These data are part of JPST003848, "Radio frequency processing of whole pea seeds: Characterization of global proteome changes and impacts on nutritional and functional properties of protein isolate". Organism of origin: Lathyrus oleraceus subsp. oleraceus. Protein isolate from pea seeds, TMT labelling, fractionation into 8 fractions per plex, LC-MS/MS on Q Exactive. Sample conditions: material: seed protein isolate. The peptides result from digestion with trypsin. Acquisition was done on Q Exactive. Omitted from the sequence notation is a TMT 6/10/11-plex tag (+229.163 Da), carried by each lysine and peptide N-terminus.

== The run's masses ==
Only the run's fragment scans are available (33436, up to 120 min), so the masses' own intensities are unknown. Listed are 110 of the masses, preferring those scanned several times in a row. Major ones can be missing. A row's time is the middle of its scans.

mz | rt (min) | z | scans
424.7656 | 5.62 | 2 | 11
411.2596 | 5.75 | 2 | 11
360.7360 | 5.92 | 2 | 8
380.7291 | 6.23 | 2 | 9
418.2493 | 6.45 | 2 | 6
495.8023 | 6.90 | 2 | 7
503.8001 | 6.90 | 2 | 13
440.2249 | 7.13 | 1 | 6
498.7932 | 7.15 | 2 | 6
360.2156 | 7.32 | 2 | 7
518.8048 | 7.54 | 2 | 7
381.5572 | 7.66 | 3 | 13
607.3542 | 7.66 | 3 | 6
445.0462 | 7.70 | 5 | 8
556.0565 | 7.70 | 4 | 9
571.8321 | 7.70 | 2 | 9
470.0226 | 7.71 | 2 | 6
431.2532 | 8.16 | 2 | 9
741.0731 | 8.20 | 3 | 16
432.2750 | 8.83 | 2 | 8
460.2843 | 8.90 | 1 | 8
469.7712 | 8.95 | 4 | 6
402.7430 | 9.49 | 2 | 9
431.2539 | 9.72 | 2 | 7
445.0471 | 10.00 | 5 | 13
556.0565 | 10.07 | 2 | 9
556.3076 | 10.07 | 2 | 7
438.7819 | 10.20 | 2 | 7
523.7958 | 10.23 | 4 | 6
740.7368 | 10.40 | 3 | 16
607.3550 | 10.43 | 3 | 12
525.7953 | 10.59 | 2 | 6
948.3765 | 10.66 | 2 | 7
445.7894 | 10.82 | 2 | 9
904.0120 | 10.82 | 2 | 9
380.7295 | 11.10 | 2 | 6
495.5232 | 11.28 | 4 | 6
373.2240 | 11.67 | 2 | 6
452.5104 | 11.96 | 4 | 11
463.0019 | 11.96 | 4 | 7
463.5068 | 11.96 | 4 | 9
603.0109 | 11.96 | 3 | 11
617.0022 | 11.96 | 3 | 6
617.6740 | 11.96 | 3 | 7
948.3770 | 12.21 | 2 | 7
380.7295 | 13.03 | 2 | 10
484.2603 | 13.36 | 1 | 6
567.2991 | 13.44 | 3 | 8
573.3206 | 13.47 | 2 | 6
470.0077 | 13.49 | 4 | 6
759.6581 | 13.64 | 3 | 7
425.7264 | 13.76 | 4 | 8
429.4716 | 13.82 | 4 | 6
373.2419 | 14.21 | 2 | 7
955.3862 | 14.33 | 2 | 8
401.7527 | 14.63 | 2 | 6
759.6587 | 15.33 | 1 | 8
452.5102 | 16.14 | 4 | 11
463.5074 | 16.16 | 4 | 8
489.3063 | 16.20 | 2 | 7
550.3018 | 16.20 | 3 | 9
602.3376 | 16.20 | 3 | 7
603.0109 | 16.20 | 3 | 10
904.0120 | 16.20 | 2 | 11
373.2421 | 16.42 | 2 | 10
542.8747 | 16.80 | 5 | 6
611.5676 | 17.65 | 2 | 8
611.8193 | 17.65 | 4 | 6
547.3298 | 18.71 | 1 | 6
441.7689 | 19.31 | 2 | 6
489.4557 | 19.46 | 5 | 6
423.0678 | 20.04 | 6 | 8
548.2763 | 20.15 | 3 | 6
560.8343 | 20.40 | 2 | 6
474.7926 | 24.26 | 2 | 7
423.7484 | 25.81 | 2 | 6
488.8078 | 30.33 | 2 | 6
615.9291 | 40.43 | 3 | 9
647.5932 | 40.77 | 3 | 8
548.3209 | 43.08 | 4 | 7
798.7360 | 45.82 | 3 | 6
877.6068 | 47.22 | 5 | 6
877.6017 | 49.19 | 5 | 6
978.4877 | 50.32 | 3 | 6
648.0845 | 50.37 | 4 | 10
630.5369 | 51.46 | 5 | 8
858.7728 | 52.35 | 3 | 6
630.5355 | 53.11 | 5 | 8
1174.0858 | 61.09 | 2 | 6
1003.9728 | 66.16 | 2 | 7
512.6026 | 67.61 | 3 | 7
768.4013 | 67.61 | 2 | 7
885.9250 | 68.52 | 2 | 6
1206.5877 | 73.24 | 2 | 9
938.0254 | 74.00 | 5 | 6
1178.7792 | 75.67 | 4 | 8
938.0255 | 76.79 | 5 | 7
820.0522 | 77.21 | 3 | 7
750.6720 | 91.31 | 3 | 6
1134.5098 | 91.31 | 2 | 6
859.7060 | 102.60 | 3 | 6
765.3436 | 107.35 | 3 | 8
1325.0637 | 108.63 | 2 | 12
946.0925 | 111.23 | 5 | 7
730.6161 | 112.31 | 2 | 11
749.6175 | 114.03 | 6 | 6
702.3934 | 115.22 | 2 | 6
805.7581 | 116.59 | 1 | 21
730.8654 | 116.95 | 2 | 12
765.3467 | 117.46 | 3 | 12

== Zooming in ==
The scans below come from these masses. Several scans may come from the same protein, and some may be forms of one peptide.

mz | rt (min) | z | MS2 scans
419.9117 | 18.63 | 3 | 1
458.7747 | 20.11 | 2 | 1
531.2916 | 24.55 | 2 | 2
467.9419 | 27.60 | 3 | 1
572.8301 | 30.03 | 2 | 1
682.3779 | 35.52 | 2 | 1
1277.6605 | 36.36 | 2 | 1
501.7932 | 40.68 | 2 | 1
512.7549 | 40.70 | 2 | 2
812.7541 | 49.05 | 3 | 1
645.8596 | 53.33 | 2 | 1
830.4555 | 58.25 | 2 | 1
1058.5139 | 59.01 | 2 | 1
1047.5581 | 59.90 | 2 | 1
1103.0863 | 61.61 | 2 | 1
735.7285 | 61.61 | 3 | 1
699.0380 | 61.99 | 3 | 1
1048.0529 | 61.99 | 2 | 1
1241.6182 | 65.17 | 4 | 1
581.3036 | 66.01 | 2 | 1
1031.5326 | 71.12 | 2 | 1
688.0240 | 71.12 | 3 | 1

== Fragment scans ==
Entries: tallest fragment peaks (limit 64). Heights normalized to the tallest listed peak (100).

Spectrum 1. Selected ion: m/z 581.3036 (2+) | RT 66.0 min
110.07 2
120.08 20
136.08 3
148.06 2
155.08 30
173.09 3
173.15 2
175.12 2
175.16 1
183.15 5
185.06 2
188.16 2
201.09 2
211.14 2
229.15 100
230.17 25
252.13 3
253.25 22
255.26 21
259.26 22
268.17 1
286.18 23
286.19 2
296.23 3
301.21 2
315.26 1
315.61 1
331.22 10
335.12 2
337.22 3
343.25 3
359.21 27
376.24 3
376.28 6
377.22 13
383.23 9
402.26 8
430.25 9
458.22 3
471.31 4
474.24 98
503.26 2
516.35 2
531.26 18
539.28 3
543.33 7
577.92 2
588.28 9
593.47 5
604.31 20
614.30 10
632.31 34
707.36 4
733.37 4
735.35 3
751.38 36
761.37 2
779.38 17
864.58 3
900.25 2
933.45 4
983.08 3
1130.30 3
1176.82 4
Matched peaks:
120.08 F immonium
155.08 int. PG
211.14 y_2-H2O
229.15 y_2
230.17 whole tag
252.13 int. PGP
268.17 y_3-H2O
286.18 y_3
331.22 a_1
359.21 b_1
383.23 y_4
474.24 b_2
503.26 a_3
531.26 b_3
604.31 a_4
614.30 b_4-H2O
632.31 b_4
751.38 a_5
761.37 b_5-H2O
779.38 b_5
933.45 b_7
Matches:
* EN(deam)GTFPGPL	99%
Protein: Cytochrome c oxidase subunit 6b-1 (KIW84_022221, A0A9D4YBY6)

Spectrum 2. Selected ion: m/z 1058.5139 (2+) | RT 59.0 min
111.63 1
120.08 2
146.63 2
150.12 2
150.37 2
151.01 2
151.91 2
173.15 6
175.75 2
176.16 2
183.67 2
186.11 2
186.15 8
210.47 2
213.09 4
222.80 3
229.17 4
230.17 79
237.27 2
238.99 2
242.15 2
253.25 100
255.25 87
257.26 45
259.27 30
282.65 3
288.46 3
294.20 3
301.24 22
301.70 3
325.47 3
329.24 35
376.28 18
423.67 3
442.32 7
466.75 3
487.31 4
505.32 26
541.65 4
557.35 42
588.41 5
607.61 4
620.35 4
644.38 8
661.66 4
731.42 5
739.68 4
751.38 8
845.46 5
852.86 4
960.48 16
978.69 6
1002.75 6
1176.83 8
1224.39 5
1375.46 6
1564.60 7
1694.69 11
Matched peaks:
120.08 F immonium
230.17 whole tag
301.24 a_1
329.24 b_1
376.28 y_1
442.32 b_2
487.31 y_2-H2O
505.32 y_2
557.35 b_3
620.35 y_3
644.38 b_4
731.42 b_5
751.38 y_4
845.46 b_6
960.48 b_7
Matches:
* VLDSSNDFEEMDEK	99%
Protein: AAA+ ATPase domain-containing protein (KIW84_070795, A0A9D4VH48)

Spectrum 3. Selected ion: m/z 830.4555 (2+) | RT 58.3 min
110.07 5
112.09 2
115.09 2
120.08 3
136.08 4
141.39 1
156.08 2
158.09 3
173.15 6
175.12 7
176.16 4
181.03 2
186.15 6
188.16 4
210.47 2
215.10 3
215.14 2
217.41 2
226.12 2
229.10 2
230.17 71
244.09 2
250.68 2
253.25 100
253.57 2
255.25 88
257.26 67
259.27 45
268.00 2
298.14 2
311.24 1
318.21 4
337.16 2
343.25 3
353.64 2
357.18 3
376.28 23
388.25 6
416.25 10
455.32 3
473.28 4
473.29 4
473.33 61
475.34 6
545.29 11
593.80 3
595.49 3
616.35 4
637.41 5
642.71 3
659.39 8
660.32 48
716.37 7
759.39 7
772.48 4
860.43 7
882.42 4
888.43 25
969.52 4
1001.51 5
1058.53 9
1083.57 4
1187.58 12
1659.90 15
Matched peaks:
230.17 whole tag
376.28 y_1
388.25 a_1
416.25 b_1
455.32 y_2-H2O
473.33 y_2
545.29 b_2
659.39 y_4
660.32 b_3
759.39 b_4
772.48 y_5
860.43 a_5
888.43 b_5
1001.51 b_6
1058.53 b_7
1187.58 b_8
1659.90 parent
Matches:
* WEDVEIGEPK	99%
Protein: Probable quinone oxidoreductase (KIW84_076259, A0A9D4VXP2)

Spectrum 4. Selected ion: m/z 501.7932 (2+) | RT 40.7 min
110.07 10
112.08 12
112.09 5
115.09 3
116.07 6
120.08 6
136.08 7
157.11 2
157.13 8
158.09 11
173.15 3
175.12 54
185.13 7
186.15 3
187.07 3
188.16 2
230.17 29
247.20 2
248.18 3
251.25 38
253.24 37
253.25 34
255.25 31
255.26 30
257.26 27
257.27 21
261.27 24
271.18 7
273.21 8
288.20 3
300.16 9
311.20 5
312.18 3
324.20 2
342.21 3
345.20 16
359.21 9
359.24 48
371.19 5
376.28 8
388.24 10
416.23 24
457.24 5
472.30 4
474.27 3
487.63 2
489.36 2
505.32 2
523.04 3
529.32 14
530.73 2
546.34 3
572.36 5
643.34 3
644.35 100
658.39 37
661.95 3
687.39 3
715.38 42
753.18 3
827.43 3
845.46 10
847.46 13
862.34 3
Matched peaks:
112.09 R-NH3 immonium
157.11 y_1-H2O
157.13 int. AL-CO
158.09 y_1-NH3
175.12 y_1
185.13 int. AL
187.07 int. DA
230.17 whole tag
271.18 y_2-NH3
288.20 y_2
300.16 int. ALD
342.21 y_3-NH3
345.20 b_1
359.24 y_3
371.19 int. ALDA
388.24 a_2
416.23 b_2
457.24 y_4-NH3
474.27 y_4
529.32 b_3
644.35 b_4
658.39 y_6
687.39 a_5
715.38 b_5
Matches:
* DALDAIR	99%
Protein: Cyclic nucleotide-gated ion channel 14 (KIW84_050884, A0A9D4WKP1)

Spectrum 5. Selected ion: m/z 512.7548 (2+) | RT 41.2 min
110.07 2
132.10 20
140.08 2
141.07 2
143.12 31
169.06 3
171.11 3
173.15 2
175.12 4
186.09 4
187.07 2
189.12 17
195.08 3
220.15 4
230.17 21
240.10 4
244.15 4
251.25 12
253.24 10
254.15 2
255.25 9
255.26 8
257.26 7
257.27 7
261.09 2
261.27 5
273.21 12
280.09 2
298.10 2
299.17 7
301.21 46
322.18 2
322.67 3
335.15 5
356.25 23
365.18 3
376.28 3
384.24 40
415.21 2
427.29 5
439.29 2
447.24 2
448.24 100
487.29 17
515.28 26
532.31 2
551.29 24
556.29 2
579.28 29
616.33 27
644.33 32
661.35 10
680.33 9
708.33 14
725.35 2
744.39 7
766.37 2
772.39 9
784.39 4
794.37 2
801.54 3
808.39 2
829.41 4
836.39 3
Matched peaks:
132.10 y_1
171.11 y_2-H2O
189.12 y_2
230.17 whole tag
273.21 a_1
299.17 y_3-H2O
301.21 b_1
384.24 b_2-CH4SO
448.24 b_2
515.28 b_3-CH4SO
551.29 a_3
579.28 b_3
644.33 b_4-CH4SO
680.33 a_4
708.33 b_4
772.39 b_5-CH4SO
808.39 a_5
829.41 b_6-CH4SO
836.39 b_5
Matches:
* AM(ox)MEQGI	98%
Protein: argininosuccinate synthase (KIW84_054050, A0A9D4WWL8)

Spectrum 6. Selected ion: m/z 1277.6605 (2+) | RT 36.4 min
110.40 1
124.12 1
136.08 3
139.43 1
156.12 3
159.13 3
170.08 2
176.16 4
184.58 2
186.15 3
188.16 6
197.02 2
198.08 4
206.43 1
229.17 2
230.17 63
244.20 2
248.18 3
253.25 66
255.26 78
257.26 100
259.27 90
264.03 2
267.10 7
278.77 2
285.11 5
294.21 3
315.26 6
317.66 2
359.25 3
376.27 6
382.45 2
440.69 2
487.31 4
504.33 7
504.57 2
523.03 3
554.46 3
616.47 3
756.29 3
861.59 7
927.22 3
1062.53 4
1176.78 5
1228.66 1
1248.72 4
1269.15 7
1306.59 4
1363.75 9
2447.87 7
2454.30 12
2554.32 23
Matched peaks: none made
Matches: none found

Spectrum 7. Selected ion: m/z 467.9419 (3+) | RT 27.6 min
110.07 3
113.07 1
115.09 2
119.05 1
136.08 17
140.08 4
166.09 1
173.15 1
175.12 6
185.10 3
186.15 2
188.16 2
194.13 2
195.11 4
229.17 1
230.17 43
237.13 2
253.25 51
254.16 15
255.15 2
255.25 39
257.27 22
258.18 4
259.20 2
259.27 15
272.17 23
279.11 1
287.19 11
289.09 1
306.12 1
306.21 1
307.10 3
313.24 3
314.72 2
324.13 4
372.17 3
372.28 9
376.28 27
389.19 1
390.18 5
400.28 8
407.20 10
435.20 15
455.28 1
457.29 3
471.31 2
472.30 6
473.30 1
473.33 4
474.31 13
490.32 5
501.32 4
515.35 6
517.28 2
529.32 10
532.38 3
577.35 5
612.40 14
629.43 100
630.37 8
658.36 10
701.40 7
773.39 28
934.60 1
Matched peaks:
230.17 whole tag
258.18 y_2-NH3(2+)
259.20 a_1
287.19 b_1
372.28 a_2
376.28 y_1
400.28 b_2
501.32 a_3
515.35 y_2-NH3
529.32 b_3
532.38 y_2
612.40 y_3-NH3
629.43 y_3
630.37 a_4
658.36 b_4
701.40 parent(2+)
773.39 b_5
Matches:
* GIEEDPRK	98%
Protein: Phospholipase D (KIW84_077038, A0A9D5A072)

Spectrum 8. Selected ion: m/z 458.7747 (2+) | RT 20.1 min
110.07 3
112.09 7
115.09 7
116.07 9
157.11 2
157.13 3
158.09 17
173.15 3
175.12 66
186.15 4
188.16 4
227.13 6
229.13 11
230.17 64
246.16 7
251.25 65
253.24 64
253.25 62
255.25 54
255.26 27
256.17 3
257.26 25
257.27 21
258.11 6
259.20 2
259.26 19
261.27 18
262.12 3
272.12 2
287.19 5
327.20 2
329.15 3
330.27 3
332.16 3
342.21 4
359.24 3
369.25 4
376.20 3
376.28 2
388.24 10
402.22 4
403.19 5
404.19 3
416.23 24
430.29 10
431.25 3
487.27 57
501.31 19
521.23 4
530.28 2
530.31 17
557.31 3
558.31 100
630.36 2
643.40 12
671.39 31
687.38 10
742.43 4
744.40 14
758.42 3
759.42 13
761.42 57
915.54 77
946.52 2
Matched peaks:
112.09 R-NH3 immonium
157.11 y_1-H2O
158.09 y_1-NH3
175.12 y_1
229.13 y_2-NH3
230.17 whole tag
246.16 y_2
256.17 int. AAL
259.20 a_1
272.12 int. EAA
287.19 b_1
327.20 int. AALA
342.21 y_3-NH3
359.24 y_3
388.24 a_2
416.23 b_2
487.27 b_3
501.31 y_5
530.31 a_4
558.31 b_4
630.36 y_6
643.40 a_5
671.39 b_5
742.43 b_6
Matches:
* GEAALAR	99%
Protein: 60S ribosomal protein L13a-4 (KIW84_021002, A0A9D4Y6M9)

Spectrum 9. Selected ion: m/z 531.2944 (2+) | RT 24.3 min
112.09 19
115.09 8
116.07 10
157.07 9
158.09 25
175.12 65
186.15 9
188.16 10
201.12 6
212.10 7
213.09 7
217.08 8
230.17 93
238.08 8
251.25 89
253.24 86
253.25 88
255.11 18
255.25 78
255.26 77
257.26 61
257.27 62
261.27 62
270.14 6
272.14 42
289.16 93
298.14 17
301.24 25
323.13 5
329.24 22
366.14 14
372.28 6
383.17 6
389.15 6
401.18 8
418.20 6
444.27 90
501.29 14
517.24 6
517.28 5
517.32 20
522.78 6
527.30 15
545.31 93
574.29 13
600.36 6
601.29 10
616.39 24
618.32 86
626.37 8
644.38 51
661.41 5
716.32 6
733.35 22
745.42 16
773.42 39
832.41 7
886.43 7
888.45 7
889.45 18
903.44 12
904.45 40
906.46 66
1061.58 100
Matched peaks:
112.09 R-NH3 immonium
158.09 y_1-NH3
175.12 y_1
230.17 whole tag
272.14 y_2-NH3
289.16 y_2
301.24 a_1
329.24 b_1
401.18 y_3-NH3
418.20 y_3
444.27 b_2
517.28 y_4
517.32 a_3
522.78 parent-NH3(2+)
527.30 b_3-H2O
545.31 b_3
601.29 y_5-NH3
616.39 a_4
618.32 y_5
626.37 b_4-H2O
644.38 b_4
716.32 y_6-NH3
733.35 y_6
745.42 a_5
773.42 b_5
1061.58 parent
Matches:
* VDTVENR	99%
Protein: argininosuccinate synthase (KIW84_054050, A0A9D4WWL8)

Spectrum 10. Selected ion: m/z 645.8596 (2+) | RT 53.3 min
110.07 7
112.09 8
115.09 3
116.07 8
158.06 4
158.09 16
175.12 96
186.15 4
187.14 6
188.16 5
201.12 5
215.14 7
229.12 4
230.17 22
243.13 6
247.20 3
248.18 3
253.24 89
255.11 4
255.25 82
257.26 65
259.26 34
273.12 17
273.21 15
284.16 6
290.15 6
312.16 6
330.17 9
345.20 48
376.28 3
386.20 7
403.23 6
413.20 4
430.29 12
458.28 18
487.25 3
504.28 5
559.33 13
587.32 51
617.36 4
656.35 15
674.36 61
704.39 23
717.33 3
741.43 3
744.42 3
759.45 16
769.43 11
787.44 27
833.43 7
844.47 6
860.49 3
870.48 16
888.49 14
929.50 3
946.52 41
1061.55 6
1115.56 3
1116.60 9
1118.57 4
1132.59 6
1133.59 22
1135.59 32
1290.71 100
Matched peaks:
112.09 R-NH3 immonium
158.09 y_1-NH3
175.12 y_1
187.14 int. LT-CO
201.12 int. SL
215.14 int. LT
229.12 int. LD
230.17 whole tag
243.13 int. LE
273.12 y_2-NH3
290.15 y_2
312.16 int. LES-H2O
330.17 int. LES
345.20 b_1
386.20 y_3-NH3
403.23 y_3
430.29 a_2
458.28 b_2
487.25 y_4-NH3
504.28 y_4
559.33 a_3
587.32 b_3
617.36 y_5
656.35 b_4-H2O
674.36 b_4
704.39 y_6
759.45 a_5
769.43 b_5-H2O
787.44 b_5
833.43 y_7
860.49 a_6
870.48 b_6-H2O
888.49 b_6
929.50 y_8-NH3
946.52 y_8
1116.60 b_8
1290.71 parent
Matches:
* DLESLTLDR	99%
Protein: argininosuccinate synthase (KIW84_054050, A0A9D4WWL8)

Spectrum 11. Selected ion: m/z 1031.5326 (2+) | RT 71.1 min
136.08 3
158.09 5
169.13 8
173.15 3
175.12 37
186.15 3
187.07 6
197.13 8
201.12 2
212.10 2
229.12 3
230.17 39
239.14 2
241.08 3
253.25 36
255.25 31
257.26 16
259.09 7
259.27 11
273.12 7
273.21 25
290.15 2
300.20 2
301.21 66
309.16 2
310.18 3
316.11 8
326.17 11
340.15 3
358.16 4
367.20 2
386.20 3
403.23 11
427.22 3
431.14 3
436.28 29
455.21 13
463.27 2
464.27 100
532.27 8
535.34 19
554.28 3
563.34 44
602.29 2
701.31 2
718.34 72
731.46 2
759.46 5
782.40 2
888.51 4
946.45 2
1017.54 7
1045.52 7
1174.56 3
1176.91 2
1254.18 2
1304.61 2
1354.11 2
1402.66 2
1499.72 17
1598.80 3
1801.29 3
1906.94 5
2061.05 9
Matched peaks:
136.08 Y immonium
158.09 y_1-NH3
169.13 int. VP-CO
175.12 y_1
187.07 int. GE
197.13 int. VP
201.12 int. VE-CO
229.12 int. VE
230.17 whole tag
241.08 int. EE-H2O
259.09 int. EE
273.12 y_2-NH3
273.21 a_1
290.15 y_2
301.21 b_1
316.11 int. GEE
326.17 int. PVE
340.15 int. VEE-H2O
358.16 int. VEE
386.20 y_3-NH3
403.23 y_3
431.14 int. DGEE
436.28 a_2
455.21 int. PVEE
464.27 b_2
532.27 y_4
535.34 a_3
554.28 int. PVEEV
563.34 b_3
701.31 y_6-NH3
718.34 y_6
731.46 a_5
759.46 b_5
888.51 b_6
946.45 y_8
1017.54 b_7
1045.52 y_9
1174.56 y_10
1402.66 y_12
1499.72 y_13
1598.80 y_14
Matches:
* AYVPVEEVLDGEEIDR	99%
Protein: Phospholipase D (KIW84_077038, A0A9D5A072)

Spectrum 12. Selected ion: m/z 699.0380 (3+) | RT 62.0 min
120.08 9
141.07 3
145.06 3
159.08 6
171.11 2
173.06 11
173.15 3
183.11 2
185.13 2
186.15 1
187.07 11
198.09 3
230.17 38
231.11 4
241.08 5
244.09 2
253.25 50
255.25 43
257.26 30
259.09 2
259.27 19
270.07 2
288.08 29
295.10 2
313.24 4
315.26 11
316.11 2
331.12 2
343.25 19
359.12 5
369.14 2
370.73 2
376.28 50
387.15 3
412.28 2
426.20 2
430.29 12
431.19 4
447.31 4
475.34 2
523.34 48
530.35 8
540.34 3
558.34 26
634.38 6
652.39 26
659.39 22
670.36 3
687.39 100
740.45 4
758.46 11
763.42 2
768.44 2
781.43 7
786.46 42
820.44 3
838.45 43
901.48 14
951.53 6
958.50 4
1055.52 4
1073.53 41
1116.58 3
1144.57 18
Matched peaks:
120.08 F immonium
145.06 int. N(deam)G-CO
159.08 int. DA-CO
171.11 int. LG
173.06 int. N(deam)G
185.13 int. AL
187.07 int. DA
230.17 whole tag
241.08 int. EE-H2O
244.09 int. GDA
259.09 int. EE
288.08 int. N(deam)GD
315.26 a_1
316.11 int. GEE
343.25 b_1
359.12 int. N(deam)GDA
376.28 y_1
387.15 int. VN(deam)GD
412.28 b_2-H2O
430.29 b_2
523.34 y_2
530.35 a_3
540.34 b_3-H2O
558.34 b_3
634.38 y_3-H2O
652.39 y_3
659.39 a_4
670.36 b_4-NH3
687.39 b_4
758.46 a_5
763.42 y_4-H2O
768.44 b_5-H2O
781.43 y_4
786.46 b_5
820.44 y_5-H2O
838.45 y_5
901.48 b_6
951.53 y_6
958.50 b_7
1055.52 b_8-H2O
1073.53 b_8
1116.58 a_9
1144.57 b_9
Matches:
* ISQEVN(deam)GDALGEEFK	99%
Protein: a variant or close relative of 40S ribosomal protein S6 (KIW84_072990, A0A9D4VMF3)

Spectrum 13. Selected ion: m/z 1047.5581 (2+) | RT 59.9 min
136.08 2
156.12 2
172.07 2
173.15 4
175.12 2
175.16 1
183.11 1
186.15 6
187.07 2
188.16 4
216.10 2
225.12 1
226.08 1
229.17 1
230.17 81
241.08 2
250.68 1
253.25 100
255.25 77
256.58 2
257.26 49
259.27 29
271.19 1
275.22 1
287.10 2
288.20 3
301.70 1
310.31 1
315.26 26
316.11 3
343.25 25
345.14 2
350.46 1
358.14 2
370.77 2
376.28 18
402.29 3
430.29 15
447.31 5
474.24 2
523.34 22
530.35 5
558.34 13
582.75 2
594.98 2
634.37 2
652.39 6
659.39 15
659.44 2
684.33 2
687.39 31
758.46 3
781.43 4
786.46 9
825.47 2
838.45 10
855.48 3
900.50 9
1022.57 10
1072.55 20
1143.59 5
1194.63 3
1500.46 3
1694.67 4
Against scan 12, this peptide measures about 0.99 Da lighter. Shared peaks include scan 12's b_3, b_4, b_5, y_1, y_2, y_3, y_4 and y_5. Shifted by that mass: that scan's b_6 to 900.50, b_8 to 1072.55, b_9 to 1143.59.
Matched peaks:
230.17 whole tag
287.10 int. NGD
315.26 a_1
316.11 int. GEE
343.25 b_1
345.14 int. SQE
358.14 int. NGDA
376.28 y_1
402.29 a_2
430.29 b_2
523.34 y_2
530.35 a_3
558.34 b_3
634.37 y_3-H2O
652.39 y_3
659.39 a_4
687.39 b_4
758.46 a_5
781.43 y_4
786.46 b_5
838.45 y_5
900.50 b_6
1022.57 y_7
1072.55 b_8
1143.59 b_9
1194.63 y_9
Matches:
* ISQEVNGDALGEEFK	99%
Protein: a variant or close relative of 40S ribosomal protein S6 (KIW84_072990, A0A9D4VMF3)

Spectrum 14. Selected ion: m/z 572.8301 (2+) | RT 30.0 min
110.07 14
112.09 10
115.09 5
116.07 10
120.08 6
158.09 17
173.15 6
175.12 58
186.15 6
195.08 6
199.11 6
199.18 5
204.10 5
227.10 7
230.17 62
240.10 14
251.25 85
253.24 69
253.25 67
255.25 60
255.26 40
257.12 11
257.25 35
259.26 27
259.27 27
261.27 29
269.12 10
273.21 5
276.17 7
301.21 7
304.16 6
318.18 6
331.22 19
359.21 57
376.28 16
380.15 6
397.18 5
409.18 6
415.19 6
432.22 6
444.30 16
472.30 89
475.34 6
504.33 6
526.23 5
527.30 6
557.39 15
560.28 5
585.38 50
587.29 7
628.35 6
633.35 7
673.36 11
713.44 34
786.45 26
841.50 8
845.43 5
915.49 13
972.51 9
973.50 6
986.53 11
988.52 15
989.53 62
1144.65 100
Matched peaks:
112.09 R-NH3 immonium
158.09 y_1-NH3
175.12 y_1
230.17 whole tag
304.16 y_2
331.22 a_1
359.21 b_1
415.19 y_3-NH3
432.22 y_3
444.30 a_2
472.30 b_2
557.39 a_3
560.28 y_4
585.38 b_3
673.36 y_5
713.44 b_4
786.45 y_6
841.50 b_5
1144.65 parent
Matches:
* ELIQQER	99%
Protein: AAA+ ATPase domain-containing protein (KIW84_070795, A0A9D4VH48)

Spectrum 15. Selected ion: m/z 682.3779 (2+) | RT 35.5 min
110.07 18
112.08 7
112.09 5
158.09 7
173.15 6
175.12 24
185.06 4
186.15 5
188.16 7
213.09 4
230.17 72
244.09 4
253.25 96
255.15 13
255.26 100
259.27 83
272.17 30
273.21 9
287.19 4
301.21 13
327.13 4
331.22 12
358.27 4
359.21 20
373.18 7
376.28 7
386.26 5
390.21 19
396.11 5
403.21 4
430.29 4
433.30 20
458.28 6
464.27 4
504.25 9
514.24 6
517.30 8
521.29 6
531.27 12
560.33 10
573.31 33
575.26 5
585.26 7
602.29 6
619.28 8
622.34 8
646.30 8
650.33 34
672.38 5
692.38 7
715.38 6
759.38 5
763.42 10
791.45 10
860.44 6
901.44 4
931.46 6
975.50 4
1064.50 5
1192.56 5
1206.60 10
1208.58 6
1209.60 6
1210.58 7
Matched peaks:
230.17 whole tag
331.22 a_1
358.27 y_1-H2O
359.21 b_1
376.28 y_1
430.29 a_2
433.30 y_2
458.28 b_2
573.31 b_3
672.38 b_4
692.38 y_5
791.45 y_6
931.46 b_7
Matches:
* EVDVGSDGK	90%
Protein: Calcium-binding protein cml13 (KIW84_025253, A0A9D5B8R2)
Probably mixed in: AYGELPDNTR [z=2] - y_1 175.12, y_3 390.21, b_2 464.27, b_3 521.29, y_5 602.29, b_4 650.33, y_6 715.38, b_5 763.42, y_8 901.44, b_7 975.50, y_9 1064.50

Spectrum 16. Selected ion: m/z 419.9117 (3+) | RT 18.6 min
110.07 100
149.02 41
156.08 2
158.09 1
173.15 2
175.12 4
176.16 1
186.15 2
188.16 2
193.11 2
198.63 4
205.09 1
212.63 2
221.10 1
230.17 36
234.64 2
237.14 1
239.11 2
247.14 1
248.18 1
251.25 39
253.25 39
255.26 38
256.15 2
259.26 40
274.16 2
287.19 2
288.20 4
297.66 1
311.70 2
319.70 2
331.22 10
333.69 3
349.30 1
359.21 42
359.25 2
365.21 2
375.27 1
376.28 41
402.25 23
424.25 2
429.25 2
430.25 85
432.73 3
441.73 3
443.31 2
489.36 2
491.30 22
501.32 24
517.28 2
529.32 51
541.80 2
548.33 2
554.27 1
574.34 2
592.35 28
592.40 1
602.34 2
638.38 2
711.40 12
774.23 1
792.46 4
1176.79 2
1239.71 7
Matched peaks:
110.07 H immonium
221.10 int. HT-H2O
230.17 whole tag
237.14 int. VH
239.11 int. HT
331.22 a_1
333.69 b_4(2+)
359.21 b_1
359.25 y_1-NH3
365.21 y_4(2+)
376.28 y_1
402.25 a_2
430.25 b_2
432.73 b_6-H2O(2+)
441.73 b_6(2+)
491.30 y_2
501.32 a_3
529.32 b_3
574.34 y_3-H2O
592.35 y_3
711.40 y_4-H2O
Matches:
* EAVHTDK	99%
Protein: Uncharacterized protein (KIW84_054967, A0A9D5AJ66)

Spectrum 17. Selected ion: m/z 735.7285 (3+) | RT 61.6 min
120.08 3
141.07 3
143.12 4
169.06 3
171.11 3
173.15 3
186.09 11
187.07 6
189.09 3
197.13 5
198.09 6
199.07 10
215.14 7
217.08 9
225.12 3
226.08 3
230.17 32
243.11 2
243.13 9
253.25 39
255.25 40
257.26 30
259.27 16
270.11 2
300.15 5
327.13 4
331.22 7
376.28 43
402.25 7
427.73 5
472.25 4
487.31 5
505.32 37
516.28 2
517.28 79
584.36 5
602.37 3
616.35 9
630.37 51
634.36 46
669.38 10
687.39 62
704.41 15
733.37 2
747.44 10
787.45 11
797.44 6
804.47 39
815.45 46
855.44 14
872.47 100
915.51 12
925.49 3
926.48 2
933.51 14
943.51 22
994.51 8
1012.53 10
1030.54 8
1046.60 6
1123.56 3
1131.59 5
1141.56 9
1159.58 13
Matched peaks:
143.12 int. LG-CO
171.11 int. LG
186.09 int. GQ
187.07 int. AD
189.09 int. SE-CO
199.07 int. SE-H2O
215.14 int. EL-CO
217.08 int. SE
225.12 int. EL-H2O
230.17 whole tag
243.11 int. GQG
243.13 int. EL
300.15 int. ADL
331.22 b_1
376.28 y_1
402.25 b_2
487.31 y_2-H2O
505.32 y_2
517.28 b_3
602.37 a_4
616.35 y_3-H2O
630.37 b_4
634.36 y_3
669.38 b_5-H2O
687.39 b_5
747.44 y_4
787.45 a_6
797.44 b_6-H2O
804.47 y_5
815.45 b_6
855.44 b_7-NH3
872.47 b_7
915.51 y_6-H2O
925.49 b_8-H2O
926.48 b_8-NH3
933.51 y_6
943.51 b_8
1012.53 b_9-H2O
1030.54 b_9
1046.60 y_7
1131.59 a_10
1141.56 b_10-H2O
1159.58 b_10
Matches:
* TADLGQGASELEGLEEK	99%
Protein: argininosuccinate synthase (KIW84_054050, A0A9D4WWL8)

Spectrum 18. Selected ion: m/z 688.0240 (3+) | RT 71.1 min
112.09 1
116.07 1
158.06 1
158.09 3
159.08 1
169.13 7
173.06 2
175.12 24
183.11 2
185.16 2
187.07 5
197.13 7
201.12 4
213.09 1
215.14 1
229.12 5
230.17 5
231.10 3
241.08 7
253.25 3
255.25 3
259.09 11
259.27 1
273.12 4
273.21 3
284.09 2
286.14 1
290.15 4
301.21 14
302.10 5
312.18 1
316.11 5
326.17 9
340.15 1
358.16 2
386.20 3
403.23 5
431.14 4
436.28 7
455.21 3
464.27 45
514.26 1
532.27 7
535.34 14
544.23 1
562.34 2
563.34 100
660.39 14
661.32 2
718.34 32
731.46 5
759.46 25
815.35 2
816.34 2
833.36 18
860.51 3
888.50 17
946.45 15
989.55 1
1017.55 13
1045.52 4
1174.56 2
Same neutral mass as scan 11, at another charge and at about the same time. Recurring here: that scan's y_1, y_2, y_3, y_4, y_6, y_8, y_9 and y_10.
Matched peaks:
112.09 R-NH3 immonium
158.09 y_1-NH3
159.08 int. GE-CO
169.13 int. VP-CO
173.06 int. DG
175.12 y_1
187.07 int. GE
197.13 int. VP
201.12 int. VE-CO
229.12 int. VE
230.17 whole tag
231.10 int. EE-CO
241.08 int. EE-H2O
259.09 int. EE
273.12 y_2-NH3
273.21 a_1
284.09 int. DGE-H2O
286.14 int. LDG
290.15 y_2
301.21 b_1
302.10 int. DGE
316.11 int. GEE
326.17 int. PVE
340.15 int. VEE-H2O
358.16 int. VEE
386.20 y_3-NH3
403.23 y_3
431.14 int. DGEE
436.28 a_2
455.21 int. PVEE
464.27 b_2
514.26 y_4-H2O
532.27 y_4
535.34 a_3
563.34 b_3
660.39 b_4
661.32 y_5
718.34 y_6
731.46 a_5
759.46 b_5
815.35 y_7-H2O
816.34 y_7-NH3
833.36 y_7
860.51 a_6
888.50 b_6
946.45 y_8
989.55 a_7
1017.55 b_7
1045.52 y_9
1174.56 y_10
Matches:
* AYVPVEEVLDGEEIDR	99%
Protein: Phospholipase D (KIW84_077038, A0A9D5A072)

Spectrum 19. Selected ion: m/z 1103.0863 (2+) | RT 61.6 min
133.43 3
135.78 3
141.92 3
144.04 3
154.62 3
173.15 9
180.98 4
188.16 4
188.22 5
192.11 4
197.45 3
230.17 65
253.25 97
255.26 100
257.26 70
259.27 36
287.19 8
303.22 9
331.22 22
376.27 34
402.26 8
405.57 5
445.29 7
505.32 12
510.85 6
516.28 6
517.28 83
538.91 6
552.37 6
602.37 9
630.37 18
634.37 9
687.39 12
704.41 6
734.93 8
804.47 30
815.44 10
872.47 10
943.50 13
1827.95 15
Same neutral mass as scan 17, in a different charge state and at about the same time. Recurring here: scan 17's b_5, b_6, b_7, b_8, y_1, y_2, y_3 and y_5.
Matched peaks:
230.17 whole tag
303.22 a_1
331.22 b_1
376.27 y_1
402.26 b_2
505.32 y_2
517.28 b_3
602.37 a_4
630.37 b_4
634.37 y_3
687.39 b_5
804.47 y_5
815.44 b_6
872.47 b_7
943.50 b_8
Matches:
* TADLGQGASELEGLEEK	99%
Protein: argininosuccinate synthase (KIW84_054050, A0A9D4WWL8)

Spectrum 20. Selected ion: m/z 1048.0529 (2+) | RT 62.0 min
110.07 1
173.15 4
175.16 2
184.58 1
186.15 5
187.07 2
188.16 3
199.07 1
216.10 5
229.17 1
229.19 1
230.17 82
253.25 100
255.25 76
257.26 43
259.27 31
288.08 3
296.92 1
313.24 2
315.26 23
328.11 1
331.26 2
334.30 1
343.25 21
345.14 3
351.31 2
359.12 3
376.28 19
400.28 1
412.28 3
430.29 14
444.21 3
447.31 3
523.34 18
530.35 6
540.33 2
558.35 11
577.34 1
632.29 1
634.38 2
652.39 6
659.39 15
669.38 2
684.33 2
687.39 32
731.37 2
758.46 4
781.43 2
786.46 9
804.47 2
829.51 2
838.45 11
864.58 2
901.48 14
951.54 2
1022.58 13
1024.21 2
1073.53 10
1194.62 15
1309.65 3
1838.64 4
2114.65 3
Same neutral mass as scan 12, in a different charge state and at about the same time. Recurring here: that scan's b_6, b_8, y_1, y_2, y_3, y_4, y_5 and y_6.
Matched peaks:
230.17 whole tag
288.08 int. N(deam)GD
315.26 a_1
343.25 b_1
345.14 int. SQE
359.12 int. N(deam)GDA
376.28 y_1
412.28 b_2-H2O
430.29 b_2
444.21 int. SQEV
523.34 y_2
530.35 a_3
540.33 b_3-H2O
558.35 b_3
634.38 y_3-H2O
652.39 y_3
659.39 a_4
669.38 b_4-H2O
687.39 b_4
758.46 a_5
781.43 y_4
786.46 b_5
838.45 y_5
901.48 b_6
951.54 y_6
1022.58 y_7
1073.53 b_8
1194.62 y_9
1309.65 y_10
Matches:
* ISQEVN(deam)GDALGEEFK	99%
Protein: a variant or close relative of 40S ribosomal protein S6 (KIW84_072990, A0A9D4VMF3)

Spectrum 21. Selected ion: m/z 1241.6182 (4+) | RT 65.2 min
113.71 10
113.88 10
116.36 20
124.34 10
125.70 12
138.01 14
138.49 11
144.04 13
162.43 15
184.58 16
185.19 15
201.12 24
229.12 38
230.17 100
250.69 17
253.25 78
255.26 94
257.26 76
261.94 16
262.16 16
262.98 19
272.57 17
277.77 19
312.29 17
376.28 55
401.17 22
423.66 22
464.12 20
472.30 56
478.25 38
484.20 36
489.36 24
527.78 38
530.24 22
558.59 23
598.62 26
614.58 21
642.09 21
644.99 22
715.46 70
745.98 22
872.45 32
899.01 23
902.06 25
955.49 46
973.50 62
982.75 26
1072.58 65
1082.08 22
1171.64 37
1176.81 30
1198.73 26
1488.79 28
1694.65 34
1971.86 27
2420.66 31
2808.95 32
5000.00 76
Matched peaks:
230.17 whole tag
376.28 y_1
401.17 int. EPSS
472.30 b_2
489.36 y_2
715.46 y_4
872.45 b_6
955.49 b_7-H2O
973.50 b_7
1072.58 b_8
1171.64 b_9
Matches:
* LEPSSETVVEESNLEPSSETVVEESSGDQEEAEEKPEIK	60%
Protein: Cytochrome c oxidase subunit 6b-1 (KIW84_022221, A0A9D4YBY6), if the peptide is right

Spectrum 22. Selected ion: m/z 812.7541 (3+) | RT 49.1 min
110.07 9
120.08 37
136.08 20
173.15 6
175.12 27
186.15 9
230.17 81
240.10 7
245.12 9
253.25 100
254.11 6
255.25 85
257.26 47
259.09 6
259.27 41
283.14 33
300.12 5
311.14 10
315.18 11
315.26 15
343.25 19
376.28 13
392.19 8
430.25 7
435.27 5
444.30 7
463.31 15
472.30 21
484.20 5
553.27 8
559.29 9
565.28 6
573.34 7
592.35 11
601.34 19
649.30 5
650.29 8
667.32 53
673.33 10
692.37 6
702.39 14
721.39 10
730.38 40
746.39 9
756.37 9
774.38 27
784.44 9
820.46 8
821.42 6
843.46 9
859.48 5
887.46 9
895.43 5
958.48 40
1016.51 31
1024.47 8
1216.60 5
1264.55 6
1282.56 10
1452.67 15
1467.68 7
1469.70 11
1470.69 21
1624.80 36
Matched peaks:
230.17 whole tag
376.28 y_1
430.25 b_2
463.31 y_2
559.29 b_3
592.35 y_3
673.33 b_4
721.39 y_4
746.39 a_5
756.37 b_5-H2O
774.38 b_5
820.46 y_5
859.48 a_6
887.46 b_6
1016.51 b_7
Matches:
* AEENTLEPSSETVVEESK	90%
Protein: Cytochrome c oxidase subunit 6b-1 (KIW84_022221, A0A9D4YBY6)
Probably mixed in: LEEEIDNGSFSR [z=2] - y_1 175.12, b_2 472.30, y_5 553.27, b_3 601.34, y_6 667.32, b_4 730.38, b_5 843.46, y_8 895.43, y_9 1024.47, y_11 1282.56

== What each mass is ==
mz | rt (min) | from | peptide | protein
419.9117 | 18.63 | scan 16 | EAVHTDK | Uncharacterized protein (A0A9D5AJ66)
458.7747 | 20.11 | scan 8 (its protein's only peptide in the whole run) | GEAALAR | 60S ribosomal protein L13a-4 (A0A9D4Y6M9) (rests on one peptide)
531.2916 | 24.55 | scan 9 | VDTVENR | argininosuccinate synthase (A0A9D4WWL8)
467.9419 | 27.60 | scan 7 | GIEEDPRK | Phospholipase D (A0A9D5A072)
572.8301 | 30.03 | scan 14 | ELIQQER | AAA+ ATPase domain-containing protein (A0A9D4VH48)
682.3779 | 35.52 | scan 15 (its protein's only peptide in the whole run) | EVDVGSDGK | Calcium-binding protein cml13 (A0A9D5B8R2) (rests on one peptide)
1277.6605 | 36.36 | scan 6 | unknown | -
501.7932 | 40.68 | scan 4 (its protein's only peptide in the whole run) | DALDAIR | Cyclic nucleotide-gated ion channel 14 (A0A9D4WKP1) (rests on one peptide)
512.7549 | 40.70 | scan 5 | AM(ox)MEQGI | argininosuccinate synthase (A0A9D4WWL8)
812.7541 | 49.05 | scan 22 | AEENTLEPSSETVVEESK | Cytochrome c oxidase subunit 6b-1 (A0A9D4YBY6)
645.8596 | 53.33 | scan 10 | DLESLTLDR | argininosuccinate synthase (A0A9D4WWL8)
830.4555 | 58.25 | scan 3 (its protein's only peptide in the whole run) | WEDVEIGEPK | Probable quinone oxidoreductase (A0A9D4VXP2) (rests on one peptide)
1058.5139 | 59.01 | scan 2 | VLDSSNDFEEMDEK | AAA+ ATPase domain-containing protein (A0A9D4VH48)
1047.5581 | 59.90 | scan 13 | ISQEVNGDALGEEFK | a variant or close relative of 40S ribosomal protein S6 (A0A9D4VMF3)
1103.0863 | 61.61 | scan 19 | TADLGQGASELEGLEEK | argininosuccinate synthase (A0A9D4WWL8)
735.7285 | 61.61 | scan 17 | TADLGQGASELEGLEEK | argininosuccinate synthase (A0A9D4WWL8)
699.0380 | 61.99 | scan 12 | ISQEVN(deam)GDALGEEFK | a variant or close relative of 40S ribosomal protein S6 (A0A9D4VMF3)
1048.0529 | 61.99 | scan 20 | ISQEVN(deam)GDALGEEFK | a variant or close relative of 40S ribosomal protein S6 (A0A9D4VMF3)
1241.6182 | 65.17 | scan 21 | LEPSSETVVEESNLEPSSETVVEESSGDQEEAEEKPEIK (uncertain) | Cytochrome c oxidase subunit 6b-1 (A0A9D4YBY6), if the peptide is right
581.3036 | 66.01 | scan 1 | EN(deam)GTFPGPL | Cytochrome c oxidase subunit 6b-1 (A0A9D4YBY6)
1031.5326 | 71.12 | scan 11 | AYVPVEEVLDGEEIDR | Phospholipase D (A0A9D5A072)
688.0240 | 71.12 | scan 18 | AYVPVEEVLDGEEIDR | Phospholipase D (A0A9D5A072)

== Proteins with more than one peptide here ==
- Scans 1 and 22: 2 peptides of Cytochrome c oxidase subunit 6b-1 (KIW84_022221, A0A9D4YBY6). These scans cover residues 61-78 and 181-189 of its 189 residues. Scan 21 may belong here too.
- Scans 2 and 14: 2 peptides of AAA+ ATPase domain-containing protein (KIW84_070795, A0A9D4VH48). These scans cover residues 308-321 and 772-778 of its 862 residues.
- Scans 5, 9, 10, 17 and 19: 4 peptides of argininosuccinate synthase (KIW84_054050, A0A9D4WWL8). These scans cover residues 114-130, 337-343, 367-375 and 474-480 of its 480 residues.
- Scans 7, 11 and 18: 2 peptides of Phospholipase D (KIW84_077038, A0A9D5A072). These scans cover residues 109-124 and 609-616 of its 809 residues.